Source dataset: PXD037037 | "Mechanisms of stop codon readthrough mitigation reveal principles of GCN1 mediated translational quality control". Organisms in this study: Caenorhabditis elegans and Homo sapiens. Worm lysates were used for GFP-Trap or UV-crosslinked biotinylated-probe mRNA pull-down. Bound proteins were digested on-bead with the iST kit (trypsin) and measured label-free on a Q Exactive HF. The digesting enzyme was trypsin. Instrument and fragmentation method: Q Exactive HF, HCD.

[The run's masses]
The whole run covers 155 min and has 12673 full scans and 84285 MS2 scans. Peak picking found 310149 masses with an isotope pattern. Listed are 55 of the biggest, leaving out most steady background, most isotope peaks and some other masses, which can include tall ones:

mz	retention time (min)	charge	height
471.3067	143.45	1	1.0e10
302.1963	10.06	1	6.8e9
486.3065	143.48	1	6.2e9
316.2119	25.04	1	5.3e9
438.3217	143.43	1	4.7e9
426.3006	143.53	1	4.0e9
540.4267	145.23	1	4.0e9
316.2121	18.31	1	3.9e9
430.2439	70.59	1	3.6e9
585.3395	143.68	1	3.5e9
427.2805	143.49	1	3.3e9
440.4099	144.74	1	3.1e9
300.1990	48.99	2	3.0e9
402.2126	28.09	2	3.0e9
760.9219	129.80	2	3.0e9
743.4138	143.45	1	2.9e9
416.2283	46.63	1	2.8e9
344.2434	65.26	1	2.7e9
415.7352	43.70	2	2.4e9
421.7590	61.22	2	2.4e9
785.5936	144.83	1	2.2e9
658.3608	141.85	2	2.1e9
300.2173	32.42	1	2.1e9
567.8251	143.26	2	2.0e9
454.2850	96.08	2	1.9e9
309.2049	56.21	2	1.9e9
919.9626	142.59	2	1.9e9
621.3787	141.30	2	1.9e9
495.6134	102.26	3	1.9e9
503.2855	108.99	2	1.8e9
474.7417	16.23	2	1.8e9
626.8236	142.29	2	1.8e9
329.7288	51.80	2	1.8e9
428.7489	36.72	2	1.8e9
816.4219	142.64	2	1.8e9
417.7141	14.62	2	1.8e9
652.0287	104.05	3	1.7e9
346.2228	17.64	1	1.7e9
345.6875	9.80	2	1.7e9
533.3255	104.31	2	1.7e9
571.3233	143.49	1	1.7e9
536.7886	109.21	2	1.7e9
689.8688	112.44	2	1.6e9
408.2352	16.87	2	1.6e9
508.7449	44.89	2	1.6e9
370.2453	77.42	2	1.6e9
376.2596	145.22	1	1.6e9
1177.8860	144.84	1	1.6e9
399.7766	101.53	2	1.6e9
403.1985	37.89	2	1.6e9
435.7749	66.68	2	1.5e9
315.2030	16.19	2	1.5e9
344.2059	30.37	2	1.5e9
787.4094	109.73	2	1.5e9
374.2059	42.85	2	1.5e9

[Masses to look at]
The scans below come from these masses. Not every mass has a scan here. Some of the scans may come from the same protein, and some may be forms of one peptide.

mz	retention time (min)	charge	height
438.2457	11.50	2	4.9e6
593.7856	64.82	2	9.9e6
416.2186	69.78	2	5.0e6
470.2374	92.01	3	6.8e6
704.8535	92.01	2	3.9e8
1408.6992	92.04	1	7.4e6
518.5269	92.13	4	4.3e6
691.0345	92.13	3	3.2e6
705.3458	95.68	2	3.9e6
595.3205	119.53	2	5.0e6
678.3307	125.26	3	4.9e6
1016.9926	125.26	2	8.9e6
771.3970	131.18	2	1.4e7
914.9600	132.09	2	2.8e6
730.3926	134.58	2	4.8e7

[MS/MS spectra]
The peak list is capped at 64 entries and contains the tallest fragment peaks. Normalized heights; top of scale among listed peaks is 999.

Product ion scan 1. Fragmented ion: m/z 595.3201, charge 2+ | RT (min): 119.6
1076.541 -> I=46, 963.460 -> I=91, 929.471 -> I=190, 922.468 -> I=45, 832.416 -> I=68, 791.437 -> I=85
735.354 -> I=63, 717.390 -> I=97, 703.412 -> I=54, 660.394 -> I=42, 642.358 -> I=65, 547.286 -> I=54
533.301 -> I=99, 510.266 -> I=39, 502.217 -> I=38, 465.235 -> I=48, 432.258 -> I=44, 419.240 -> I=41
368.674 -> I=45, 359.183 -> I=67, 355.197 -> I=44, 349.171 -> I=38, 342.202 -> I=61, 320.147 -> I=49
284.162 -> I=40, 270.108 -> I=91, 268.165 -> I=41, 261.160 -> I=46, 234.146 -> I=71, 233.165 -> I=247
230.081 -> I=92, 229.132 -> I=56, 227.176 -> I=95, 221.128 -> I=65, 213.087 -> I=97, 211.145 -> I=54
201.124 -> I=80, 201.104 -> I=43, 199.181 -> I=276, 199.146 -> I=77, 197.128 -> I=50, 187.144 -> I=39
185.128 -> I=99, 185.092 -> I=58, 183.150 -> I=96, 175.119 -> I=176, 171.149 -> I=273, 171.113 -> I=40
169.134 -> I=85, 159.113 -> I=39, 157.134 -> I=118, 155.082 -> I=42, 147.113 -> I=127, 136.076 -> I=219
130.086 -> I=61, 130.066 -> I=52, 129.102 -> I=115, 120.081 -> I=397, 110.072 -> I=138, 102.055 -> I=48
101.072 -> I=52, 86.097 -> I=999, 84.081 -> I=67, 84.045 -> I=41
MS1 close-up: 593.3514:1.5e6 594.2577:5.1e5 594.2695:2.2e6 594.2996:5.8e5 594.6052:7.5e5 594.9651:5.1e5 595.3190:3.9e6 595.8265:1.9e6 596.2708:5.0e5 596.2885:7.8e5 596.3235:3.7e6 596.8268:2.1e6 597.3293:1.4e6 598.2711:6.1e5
Hits:
1. LLDLSDALDSK 0.99
Peaks accounted for: 84.081 imm K-NH3; 86.097 imm L/I; 129.102 y1-H2O; 130.086 y1-NH3; 147.113 y1; 199.181 a2; 227.176 b2; 234.146 y2; 342.202 b3; 349.171 y3; 533.301 y5; 735.354 y7; 963.460 y9; 1076.541 y10

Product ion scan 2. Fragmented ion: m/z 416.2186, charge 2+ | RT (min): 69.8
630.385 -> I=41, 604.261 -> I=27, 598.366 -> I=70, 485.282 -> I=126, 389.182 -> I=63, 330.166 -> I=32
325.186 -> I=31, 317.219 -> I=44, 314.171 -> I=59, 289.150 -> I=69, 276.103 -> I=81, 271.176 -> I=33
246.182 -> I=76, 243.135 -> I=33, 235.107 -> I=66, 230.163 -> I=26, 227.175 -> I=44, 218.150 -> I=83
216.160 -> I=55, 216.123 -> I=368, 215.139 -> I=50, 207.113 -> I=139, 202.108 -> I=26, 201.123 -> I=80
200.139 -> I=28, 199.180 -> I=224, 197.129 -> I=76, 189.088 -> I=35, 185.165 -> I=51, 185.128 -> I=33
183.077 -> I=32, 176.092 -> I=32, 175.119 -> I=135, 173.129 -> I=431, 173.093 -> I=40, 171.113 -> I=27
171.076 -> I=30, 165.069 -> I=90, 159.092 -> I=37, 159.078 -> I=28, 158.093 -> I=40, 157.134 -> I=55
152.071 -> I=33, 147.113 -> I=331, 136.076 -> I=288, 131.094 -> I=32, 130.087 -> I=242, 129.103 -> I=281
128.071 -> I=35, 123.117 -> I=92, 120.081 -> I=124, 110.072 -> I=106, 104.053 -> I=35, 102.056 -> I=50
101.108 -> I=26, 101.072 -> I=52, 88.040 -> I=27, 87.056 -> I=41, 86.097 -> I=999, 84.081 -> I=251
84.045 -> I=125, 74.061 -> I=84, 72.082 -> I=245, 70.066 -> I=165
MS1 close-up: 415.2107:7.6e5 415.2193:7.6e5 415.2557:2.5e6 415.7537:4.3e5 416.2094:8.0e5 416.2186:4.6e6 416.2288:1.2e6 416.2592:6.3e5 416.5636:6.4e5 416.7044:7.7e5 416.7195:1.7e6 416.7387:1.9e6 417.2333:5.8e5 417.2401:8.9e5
Hits: unknown

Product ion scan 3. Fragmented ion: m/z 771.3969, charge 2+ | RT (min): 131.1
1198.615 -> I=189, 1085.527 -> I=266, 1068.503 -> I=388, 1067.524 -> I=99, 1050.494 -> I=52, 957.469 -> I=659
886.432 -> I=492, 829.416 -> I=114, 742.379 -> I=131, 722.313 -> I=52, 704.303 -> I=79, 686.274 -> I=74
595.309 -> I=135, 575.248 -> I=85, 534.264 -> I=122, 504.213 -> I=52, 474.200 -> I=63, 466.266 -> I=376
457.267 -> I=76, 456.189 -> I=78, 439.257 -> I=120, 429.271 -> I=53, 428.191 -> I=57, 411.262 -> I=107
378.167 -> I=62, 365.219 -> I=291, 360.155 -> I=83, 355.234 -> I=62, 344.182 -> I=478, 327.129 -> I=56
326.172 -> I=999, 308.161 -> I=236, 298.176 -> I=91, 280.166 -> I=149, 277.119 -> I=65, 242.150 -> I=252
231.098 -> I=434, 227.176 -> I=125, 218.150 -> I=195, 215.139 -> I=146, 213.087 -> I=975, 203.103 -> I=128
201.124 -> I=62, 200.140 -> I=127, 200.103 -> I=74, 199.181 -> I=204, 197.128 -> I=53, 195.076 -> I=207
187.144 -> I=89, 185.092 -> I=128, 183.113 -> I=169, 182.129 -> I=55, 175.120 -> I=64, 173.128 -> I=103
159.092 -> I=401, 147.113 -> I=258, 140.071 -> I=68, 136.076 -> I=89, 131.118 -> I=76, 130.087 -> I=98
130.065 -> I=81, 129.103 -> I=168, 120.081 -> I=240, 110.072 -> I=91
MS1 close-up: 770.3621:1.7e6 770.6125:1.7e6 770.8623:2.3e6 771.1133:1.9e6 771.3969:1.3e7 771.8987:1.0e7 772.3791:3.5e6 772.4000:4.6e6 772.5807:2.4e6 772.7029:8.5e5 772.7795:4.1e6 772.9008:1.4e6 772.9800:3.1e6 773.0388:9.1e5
Hits:
1. ETLLQAGSFETFAK 0.99
Peaks accounted for: 120.081 imm F; 129.103 y1-H2O; 130.087 y1-NH3; 147.113 y1; 187.144 internal TL-CO; 197.128 internal TL-H2O; 199.181 internal LL-CO; 200.103 internal QA; 200.140 y2-H2O; 201.124 y2-NH3; 203.103 a2; 213.087 b2-H2O; 215.139 internal TL; 218.150 y2; 227.176 internal LL; 231.098 b2; 242.150 internal LQ; 277.119 internal FE; 326.172 b3-H2O; 344.182 b3; 355.234 internal LLQ; 360.155 internal FET-H2O; 365.219 y3; 378.167 internal FET; 429.271 a4; 439.257 b4-H2O; 457.267 b4; 466.266 y4; 534.264 y10-H2O++; 595.309 y5; 742.379 y6; 829.416 y7; 886.432 y8; 957.469 y9; 1067.524 y10-H2O; 1068.503 y10-NH3; 1085.527 y10; 1198.615 y11

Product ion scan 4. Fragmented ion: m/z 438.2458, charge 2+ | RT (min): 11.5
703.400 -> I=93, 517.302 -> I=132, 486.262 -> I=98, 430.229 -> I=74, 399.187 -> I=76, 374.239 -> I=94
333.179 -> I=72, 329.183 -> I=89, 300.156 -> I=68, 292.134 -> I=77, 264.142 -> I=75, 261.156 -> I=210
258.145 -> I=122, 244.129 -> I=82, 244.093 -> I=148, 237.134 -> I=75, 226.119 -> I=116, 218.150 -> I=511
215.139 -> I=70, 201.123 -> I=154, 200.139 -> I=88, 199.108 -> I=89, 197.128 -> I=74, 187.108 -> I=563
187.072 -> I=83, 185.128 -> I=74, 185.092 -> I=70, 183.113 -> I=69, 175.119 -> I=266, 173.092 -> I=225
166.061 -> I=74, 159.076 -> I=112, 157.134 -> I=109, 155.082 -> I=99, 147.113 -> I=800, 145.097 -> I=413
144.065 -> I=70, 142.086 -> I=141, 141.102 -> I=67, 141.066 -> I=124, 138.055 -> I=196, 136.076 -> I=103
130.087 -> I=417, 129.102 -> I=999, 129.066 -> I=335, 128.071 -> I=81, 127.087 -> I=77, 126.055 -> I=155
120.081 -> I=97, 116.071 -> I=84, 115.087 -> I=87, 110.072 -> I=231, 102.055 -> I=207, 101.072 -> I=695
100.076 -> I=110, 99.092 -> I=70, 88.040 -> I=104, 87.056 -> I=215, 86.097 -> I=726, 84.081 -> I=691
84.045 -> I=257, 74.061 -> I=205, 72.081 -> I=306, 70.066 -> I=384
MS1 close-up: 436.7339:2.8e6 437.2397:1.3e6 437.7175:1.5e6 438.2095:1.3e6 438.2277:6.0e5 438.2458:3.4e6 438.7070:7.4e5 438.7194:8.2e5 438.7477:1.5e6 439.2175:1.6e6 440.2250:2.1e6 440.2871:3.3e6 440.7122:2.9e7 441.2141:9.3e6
Hits:
1. TAK[Carboxymethyl]ALDAK 0.75
2. anything else 0.25
Peaks accounted for: 74.061 a1; 84.081 imm K-NH3; 86.097 imm L/I; 88.040 imm D; 129.102 y1-H2O; 130.087 y1-NH3; 145.097 a2; 147.113 y1; 155.082 b2-H2O; 173.092 b2; 200.139 y2-H2O; 201.123 y2-NH3; 218.150 y2; 300.156 internal ALD; 329.183 internal AK[Carboxymethyl]A; 333.179 y3; 430.229 b4; 517.302 y5; 703.400 y6

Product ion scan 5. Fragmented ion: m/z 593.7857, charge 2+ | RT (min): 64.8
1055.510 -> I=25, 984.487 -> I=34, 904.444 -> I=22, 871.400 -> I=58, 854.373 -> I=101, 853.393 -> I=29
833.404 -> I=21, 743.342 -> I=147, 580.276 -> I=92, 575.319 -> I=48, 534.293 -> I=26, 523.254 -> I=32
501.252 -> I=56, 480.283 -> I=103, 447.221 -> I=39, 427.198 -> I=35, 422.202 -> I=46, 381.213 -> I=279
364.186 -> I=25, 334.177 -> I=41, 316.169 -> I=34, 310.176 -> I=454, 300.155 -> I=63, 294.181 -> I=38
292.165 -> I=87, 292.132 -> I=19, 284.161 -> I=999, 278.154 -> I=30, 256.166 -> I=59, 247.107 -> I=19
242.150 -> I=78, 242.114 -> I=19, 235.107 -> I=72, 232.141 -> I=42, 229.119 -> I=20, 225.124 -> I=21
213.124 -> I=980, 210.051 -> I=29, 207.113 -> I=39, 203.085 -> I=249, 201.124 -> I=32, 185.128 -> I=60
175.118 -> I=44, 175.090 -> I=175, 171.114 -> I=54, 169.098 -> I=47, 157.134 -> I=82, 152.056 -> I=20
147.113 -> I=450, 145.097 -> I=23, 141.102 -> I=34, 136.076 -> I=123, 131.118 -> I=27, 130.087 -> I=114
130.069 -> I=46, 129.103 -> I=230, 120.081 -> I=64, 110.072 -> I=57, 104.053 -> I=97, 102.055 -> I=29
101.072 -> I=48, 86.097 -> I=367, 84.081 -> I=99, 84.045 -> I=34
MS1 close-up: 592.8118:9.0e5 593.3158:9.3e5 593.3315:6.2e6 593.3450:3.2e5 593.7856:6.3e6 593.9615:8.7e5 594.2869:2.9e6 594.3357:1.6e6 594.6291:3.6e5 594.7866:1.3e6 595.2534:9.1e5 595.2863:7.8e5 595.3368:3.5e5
Hits:
1. MAIQYGTGSMK 0.99
Peaks accounted for: 84.045 imm Q-NH3; 84.081 imm K-NH3; 86.097 imm L/I; 101.072 imm Q; 104.053 imm M; 129.103 y1-H2O; 130.087 y1-NH3; 136.076 imm Y; 147.113 y1; 175.090 a2; 203.085 b2; 278.154 y2; 316.169 b3; 422.202 y4; 427.198 b4-NH3; 523.254 y5; 580.276 y6; 743.342 y7; 853.393 y8-H2O; 854.373 y8-NH3; 871.400 y8; 984.487 y9; 1055.510 y10

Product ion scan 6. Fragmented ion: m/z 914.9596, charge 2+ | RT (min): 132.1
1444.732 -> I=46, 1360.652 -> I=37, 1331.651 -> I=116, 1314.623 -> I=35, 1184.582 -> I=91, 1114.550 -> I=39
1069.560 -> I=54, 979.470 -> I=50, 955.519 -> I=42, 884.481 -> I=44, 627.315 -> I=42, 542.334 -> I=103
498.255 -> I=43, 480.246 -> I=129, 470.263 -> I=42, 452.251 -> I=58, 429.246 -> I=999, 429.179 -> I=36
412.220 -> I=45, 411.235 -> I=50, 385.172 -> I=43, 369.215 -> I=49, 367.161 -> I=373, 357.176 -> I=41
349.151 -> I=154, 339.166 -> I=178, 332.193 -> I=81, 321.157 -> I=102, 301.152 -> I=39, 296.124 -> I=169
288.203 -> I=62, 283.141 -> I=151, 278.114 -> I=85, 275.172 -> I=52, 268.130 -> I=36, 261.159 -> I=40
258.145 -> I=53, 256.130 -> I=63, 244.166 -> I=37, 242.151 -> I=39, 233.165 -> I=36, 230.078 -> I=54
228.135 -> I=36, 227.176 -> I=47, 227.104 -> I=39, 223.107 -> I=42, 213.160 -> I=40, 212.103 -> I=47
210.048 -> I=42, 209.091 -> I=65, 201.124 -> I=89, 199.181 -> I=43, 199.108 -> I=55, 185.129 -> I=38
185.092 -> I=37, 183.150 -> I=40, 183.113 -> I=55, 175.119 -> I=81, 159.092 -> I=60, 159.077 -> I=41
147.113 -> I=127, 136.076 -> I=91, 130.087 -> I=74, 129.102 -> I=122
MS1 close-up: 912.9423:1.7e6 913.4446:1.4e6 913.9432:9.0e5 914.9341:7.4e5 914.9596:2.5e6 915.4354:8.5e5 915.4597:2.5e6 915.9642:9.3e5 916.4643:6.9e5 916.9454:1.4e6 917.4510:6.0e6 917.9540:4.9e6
Hits:
1. EPSALFDNANDLLPGQK 0.99
Peaks accounted for: 129.102 y1-H2O; 130.087 y1-NH3; 147.113 y1; 159.077 internal SA; 185.092 internal PS; 185.129 internal AL; 199.108 a2; 199.181 internal LL-CO; 209.091 b2-H2O; 227.104 b2; 227.176 internal LL; 230.078 internal DN; 233.165 internal LF-CO; 256.130 internal PSA; 258.145 y2-NH3; 261.159 internal LF; 275.172 y2; 283.141 internal PGQ; 296.124 b3-H2O; 332.193 y3; 357.176 a4; 367.161 b4-H2O; 369.215 internal PSAL; 385.172 b4; 411.235 y4-H2O; 412.220 y4-NH3; 429.246 y4; 470.263 a5; 480.246 b5-H2O; 498.255 b5; 542.334 y5; 627.315 b6-H2O; 884.481 y8; 955.519 y9; 1069.560 y10; 1184.582 y11; 1314.623 y12-NH3; 1331.651 y12; 1444.732 y13

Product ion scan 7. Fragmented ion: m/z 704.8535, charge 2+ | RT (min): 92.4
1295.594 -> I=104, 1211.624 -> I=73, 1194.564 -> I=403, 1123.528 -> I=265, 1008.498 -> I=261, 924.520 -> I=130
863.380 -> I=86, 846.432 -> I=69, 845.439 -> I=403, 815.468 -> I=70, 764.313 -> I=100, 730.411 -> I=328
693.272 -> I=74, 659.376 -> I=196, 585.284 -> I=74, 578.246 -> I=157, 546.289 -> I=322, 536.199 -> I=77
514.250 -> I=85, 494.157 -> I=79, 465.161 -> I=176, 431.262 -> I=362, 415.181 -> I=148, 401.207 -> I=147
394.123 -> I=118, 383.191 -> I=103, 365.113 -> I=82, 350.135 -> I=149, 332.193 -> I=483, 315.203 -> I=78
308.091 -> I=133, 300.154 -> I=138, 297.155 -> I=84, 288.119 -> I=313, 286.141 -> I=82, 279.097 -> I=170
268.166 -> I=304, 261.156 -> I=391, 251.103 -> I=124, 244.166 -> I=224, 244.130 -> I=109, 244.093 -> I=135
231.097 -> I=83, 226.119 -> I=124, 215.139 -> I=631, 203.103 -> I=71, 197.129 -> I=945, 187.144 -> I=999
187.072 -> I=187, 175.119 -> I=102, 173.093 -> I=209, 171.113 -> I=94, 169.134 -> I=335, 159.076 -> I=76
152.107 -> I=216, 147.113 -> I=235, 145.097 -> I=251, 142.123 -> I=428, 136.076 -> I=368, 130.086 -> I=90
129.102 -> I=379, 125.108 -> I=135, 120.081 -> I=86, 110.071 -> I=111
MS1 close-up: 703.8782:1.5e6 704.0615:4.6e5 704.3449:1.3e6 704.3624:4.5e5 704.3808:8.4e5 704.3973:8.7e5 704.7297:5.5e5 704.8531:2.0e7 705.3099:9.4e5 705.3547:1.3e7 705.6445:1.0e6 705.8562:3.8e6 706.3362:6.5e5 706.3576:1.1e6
Hits:
1. LTADYDALDVANK 0.99
Peaks accounted for: 129.102 y1-H2O; 130.086 y1-NH3; 136.076 imm Y; 145.097 internal TA-CO; 147.113 y1; 159.076 internal AD-CO; 171.113 internal VA; 173.093 internal TA; 187.072 internal AD; 187.144 a2; 197.129 b2-H2O; 215.139 b2; 244.130 y2-NH3; 251.103 internal DY-CO; 261.156 y2; 268.166 b3-H2O; 279.097 internal DY; 286.141 internal DVA; 288.119 internal TAD; 300.154 internal DAL; 332.193 y3; 350.135 internal ADY; 383.191 b4-H2O; 394.123 internal DYD; 401.207 b4; 415.181 internal DALD; 431.262 y4; 465.161 internal ADYD; 546.289 y5; 659.376 y6; 730.411 y7; 845.439 y8; 1008.498 y9; 1123.528 y10; 1194.564 y11

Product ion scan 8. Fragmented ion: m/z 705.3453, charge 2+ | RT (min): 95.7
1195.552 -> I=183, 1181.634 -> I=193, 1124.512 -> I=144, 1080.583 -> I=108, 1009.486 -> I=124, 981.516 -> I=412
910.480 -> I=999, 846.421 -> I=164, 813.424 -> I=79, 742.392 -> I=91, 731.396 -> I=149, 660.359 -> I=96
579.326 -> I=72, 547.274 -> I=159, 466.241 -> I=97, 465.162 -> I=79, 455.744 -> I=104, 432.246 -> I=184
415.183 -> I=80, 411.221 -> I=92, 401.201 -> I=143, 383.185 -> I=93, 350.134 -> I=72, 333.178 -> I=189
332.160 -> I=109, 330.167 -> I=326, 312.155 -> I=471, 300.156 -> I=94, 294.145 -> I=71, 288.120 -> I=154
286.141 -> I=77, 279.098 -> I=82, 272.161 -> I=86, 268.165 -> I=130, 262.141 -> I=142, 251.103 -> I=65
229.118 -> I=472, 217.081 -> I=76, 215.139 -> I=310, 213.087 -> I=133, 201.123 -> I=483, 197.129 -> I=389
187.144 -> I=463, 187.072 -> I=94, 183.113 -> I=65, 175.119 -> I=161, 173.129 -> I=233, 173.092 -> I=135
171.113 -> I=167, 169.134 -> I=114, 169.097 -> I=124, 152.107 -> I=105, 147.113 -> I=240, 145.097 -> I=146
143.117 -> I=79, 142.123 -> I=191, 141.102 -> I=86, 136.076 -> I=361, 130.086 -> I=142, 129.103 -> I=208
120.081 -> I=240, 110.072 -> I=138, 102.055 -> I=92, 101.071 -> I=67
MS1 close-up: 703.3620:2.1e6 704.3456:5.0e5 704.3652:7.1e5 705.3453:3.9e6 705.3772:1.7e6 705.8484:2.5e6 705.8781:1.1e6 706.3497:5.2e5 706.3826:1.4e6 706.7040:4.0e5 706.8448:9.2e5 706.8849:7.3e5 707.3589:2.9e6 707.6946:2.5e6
Against scan 7, this peptide measures about 0.98 Da heavier. Shared peaks include that scan's b2, b4 and y1. Moved by the same mass: scan 7's y2 to 262.141, y3 to 333.178, y4 to 432.246, y5 to 547.274, y6 to 660.359.
Hits:
1. LTADYDALDVAN[Deamidated]K 0.99
Peaks accounted for: 129.103 y1-H2O; 130.086 y1-NH3; 136.076 imm Y; 147.113 y1; 187.144 a2; 197.129 b2-H2O; 215.139 b2; 262.141 y2; 268.165 b3-H2O; 286.141 internal DVA; 288.120 internal TAD; 300.156 internal DAL; 333.178 y3; 350.134 internal ADY; 401.201 b4; 415.183 internal DALD; 432.246 y4; 465.162 internal ADYD; 547.274 y5; 660.359 y6; 731.396 y7; 846.421 y8; 1009.486 y9; 1124.512 y10; 1195.552 y11

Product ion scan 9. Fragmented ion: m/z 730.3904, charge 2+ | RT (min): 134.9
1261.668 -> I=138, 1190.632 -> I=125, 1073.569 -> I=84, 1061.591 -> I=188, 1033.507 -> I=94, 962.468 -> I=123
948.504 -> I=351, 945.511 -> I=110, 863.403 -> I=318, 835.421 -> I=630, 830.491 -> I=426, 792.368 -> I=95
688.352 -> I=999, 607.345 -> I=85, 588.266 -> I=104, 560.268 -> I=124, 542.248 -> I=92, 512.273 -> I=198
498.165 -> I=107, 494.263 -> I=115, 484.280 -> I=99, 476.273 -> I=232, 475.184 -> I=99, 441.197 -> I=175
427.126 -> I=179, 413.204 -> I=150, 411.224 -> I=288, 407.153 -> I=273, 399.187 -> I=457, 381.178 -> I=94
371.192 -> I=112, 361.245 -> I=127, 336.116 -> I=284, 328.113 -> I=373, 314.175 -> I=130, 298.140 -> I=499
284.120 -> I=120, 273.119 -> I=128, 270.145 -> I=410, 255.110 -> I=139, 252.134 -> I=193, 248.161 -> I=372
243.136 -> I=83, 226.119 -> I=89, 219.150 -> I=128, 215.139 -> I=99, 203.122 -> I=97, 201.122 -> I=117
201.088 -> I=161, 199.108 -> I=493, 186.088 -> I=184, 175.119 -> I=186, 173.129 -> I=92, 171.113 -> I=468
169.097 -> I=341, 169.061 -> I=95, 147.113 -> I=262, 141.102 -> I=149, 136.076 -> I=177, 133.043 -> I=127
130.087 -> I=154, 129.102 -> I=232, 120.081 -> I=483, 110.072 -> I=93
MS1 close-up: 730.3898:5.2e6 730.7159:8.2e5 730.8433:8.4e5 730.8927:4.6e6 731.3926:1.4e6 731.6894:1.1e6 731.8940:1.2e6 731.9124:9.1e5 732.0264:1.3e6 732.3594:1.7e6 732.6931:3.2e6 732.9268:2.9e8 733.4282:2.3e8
Hits:
1. TPAELLFPDDITK 0.99
Peaks accounted for: 120.081 imm F; 129.102 y1-H2O; 130.087 y1-NH3; 141.102 internal PA-CO; 147.113 y1; 169.097 internal PA; 171.113 a2; 199.108 b2; 201.088 internal AE; 215.139 internal IT; 243.136 internal EL; 248.161 y2; 252.134 b3-H2O; 270.145 b3; 298.140 internal PAE; 328.113 internal PDD; 361.245 y3; 371.192 a4; 381.178 b4-H2O; 399.187 b4; 411.224 internal PAEL; 441.197 internal PDDI; 475.184 internal FPDD; 476.273 y4; 484.280 a5; 494.263 b5-H2O; 512.273 b5; 542.248 internal PDDIT; 607.345 b6-H2O; 688.352 y6; 835.421 y7; 948.504 y8; 1061.591 y9; 1190.632 y10; 1261.668 y11

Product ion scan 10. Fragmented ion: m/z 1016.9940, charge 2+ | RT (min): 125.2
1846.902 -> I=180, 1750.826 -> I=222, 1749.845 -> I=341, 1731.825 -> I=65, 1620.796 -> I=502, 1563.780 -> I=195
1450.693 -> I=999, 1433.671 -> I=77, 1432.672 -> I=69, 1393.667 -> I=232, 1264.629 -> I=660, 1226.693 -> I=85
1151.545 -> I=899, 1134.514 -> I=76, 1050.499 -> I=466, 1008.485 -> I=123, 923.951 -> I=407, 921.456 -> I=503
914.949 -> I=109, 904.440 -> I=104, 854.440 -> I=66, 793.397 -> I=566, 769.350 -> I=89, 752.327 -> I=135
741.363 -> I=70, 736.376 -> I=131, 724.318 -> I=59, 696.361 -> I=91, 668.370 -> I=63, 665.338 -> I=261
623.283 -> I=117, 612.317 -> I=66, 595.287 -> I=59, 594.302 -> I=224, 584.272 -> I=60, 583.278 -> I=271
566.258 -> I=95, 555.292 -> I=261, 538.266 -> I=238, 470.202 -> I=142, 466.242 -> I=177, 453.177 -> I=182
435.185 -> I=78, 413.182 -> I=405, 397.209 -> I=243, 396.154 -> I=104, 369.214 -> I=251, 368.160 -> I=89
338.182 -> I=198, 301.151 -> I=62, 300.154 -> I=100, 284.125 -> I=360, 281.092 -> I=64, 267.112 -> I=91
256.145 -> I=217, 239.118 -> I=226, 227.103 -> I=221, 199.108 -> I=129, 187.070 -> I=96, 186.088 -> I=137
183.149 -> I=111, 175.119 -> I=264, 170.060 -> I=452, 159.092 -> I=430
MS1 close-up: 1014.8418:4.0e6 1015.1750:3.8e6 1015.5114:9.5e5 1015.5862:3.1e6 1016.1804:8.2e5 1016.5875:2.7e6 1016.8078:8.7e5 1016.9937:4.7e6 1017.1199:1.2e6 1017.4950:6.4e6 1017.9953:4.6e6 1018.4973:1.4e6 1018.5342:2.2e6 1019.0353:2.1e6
Hits:
1. WPEGLGELTEQGAAQQYR 0.99
Peaks accounted for: 159.092 imm W; 175.119 y1; 186.088 internal QG; 187.070 internal EG; 199.108 internal PE-CO; 227.103 internal PE; 256.145 a2; 284.125 internal PEG; 300.154 internal EGL; 338.182 y2; 397.209 internal PEGL; 413.182 b3; 466.242 y3; 470.202 b4; 594.302 y4; 665.338 y5; 736.376 y6; 769.350 b7; 793.397 y7; 914.949 y17-H2O++; 921.456 y8; 923.951 y17++; 1008.485 parent-NH3++; 1050.499 y9; 1134.514 y10-NH3; 1151.545 y10; 1264.629 y11; 1393.667 y12; 1432.672 y13-H2O; 1433.671 y13-NH3; 1450.693 y13; 1563.780 y14; 1620.796 y15; 1731.825 y16-H2O; 1749.845 y16; 1846.902 y17

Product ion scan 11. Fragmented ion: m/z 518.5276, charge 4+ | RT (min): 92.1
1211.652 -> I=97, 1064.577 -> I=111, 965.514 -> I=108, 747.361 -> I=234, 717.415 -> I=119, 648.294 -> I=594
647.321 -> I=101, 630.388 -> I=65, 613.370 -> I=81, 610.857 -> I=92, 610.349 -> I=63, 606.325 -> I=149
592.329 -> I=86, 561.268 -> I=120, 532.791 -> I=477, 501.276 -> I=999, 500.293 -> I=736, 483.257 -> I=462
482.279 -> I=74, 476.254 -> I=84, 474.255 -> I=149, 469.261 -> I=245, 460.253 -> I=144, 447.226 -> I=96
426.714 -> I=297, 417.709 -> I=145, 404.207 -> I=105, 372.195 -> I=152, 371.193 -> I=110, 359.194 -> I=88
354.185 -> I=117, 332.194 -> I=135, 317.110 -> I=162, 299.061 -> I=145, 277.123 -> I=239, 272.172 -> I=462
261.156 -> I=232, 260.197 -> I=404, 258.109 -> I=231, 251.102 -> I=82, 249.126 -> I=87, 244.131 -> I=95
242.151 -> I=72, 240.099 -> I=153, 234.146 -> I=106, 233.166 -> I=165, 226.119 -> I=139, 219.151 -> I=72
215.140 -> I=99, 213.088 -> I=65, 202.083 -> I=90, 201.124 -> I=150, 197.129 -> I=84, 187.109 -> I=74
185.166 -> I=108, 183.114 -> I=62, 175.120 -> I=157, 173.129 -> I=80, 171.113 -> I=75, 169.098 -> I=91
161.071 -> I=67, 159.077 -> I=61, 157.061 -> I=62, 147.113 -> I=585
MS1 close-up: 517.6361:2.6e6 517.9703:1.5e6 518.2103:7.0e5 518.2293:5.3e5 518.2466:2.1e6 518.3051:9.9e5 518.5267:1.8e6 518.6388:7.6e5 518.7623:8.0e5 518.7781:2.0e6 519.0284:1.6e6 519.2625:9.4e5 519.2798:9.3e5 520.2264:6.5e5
Hits:
1. KIEEHNTLVFIVSNDANK 0.99
Peaks accounted for: 147.113 y1; 244.131 y2-NH3; 261.156 y2; 317.110 internal SND; 332.194 y3; 417.709 b7-H2O++; 426.714 b7++; 447.226 y4; 474.255 b8-H2O++; 483.257 b8++; 532.791 b9++; 561.268 y5; 606.325 b10++; 610.349 y11++; 648.294 y6; 747.361 y7; 965.514 b8; 1064.577 b9; 1211.652 b10

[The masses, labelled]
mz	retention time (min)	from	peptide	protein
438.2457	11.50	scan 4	TAK[Carboxymethyl]ALDAK (uncertain)	rpl-23A.1, if the peptide is right
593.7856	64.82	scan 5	MAIQYGTGSMK	asp-4
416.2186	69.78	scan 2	not assigned	-
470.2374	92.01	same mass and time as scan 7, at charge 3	LTADYDALDVANK	rpl-23A.1
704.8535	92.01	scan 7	LTADYDALDVANK	rpl-23A.1
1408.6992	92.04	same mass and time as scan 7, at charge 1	LTADYDALDVANK	rpl-23A.1
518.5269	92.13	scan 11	KIEEHNTLVFIVSNDANK	rpl-23A.1
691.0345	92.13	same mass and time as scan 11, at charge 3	KIEEHNTLVFIVSNDANK	rpl-23A.1
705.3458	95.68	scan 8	LTADYDALDVAN[Deamidated]K	rpl-23A.1
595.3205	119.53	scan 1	LLDLSDALDSK	PA14 domain-containing protein (O44483)
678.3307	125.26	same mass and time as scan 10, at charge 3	WPEGLGELTEQGAAQQYR	pho-5
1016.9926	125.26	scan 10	WPEGLGELTEQGAAQQYR	pho-5
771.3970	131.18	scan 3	ETLLQAGSFETFAK	asp-4
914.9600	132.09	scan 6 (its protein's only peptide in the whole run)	EPSALFDNANDLLPGQK	Uncharacterized protein (Q9N3R8) (rests on one peptide)
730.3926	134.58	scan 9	TPAELLFPDDITK	pho-5

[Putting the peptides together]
- Scans 3 and 5: 2 peptides of Aspartic protease 4 (asp-4, Q21966). These scans cover residues 40-53 and 153-163 of its 444 residues.
- Scans 7, 8 and 11: 2 peptides of Large ribosomal subunit protein uL23A (rpl-23A.1, P48162). These scans cover residues 80-97 and 131-143 of its 147 residues. Scan 4 may belong here too.
- Scans 9 and 10: 2 peptides of Putative acid phosphatase 5 (pho-5, Q10944). These scans cover residues 44-74 of its 422 residues.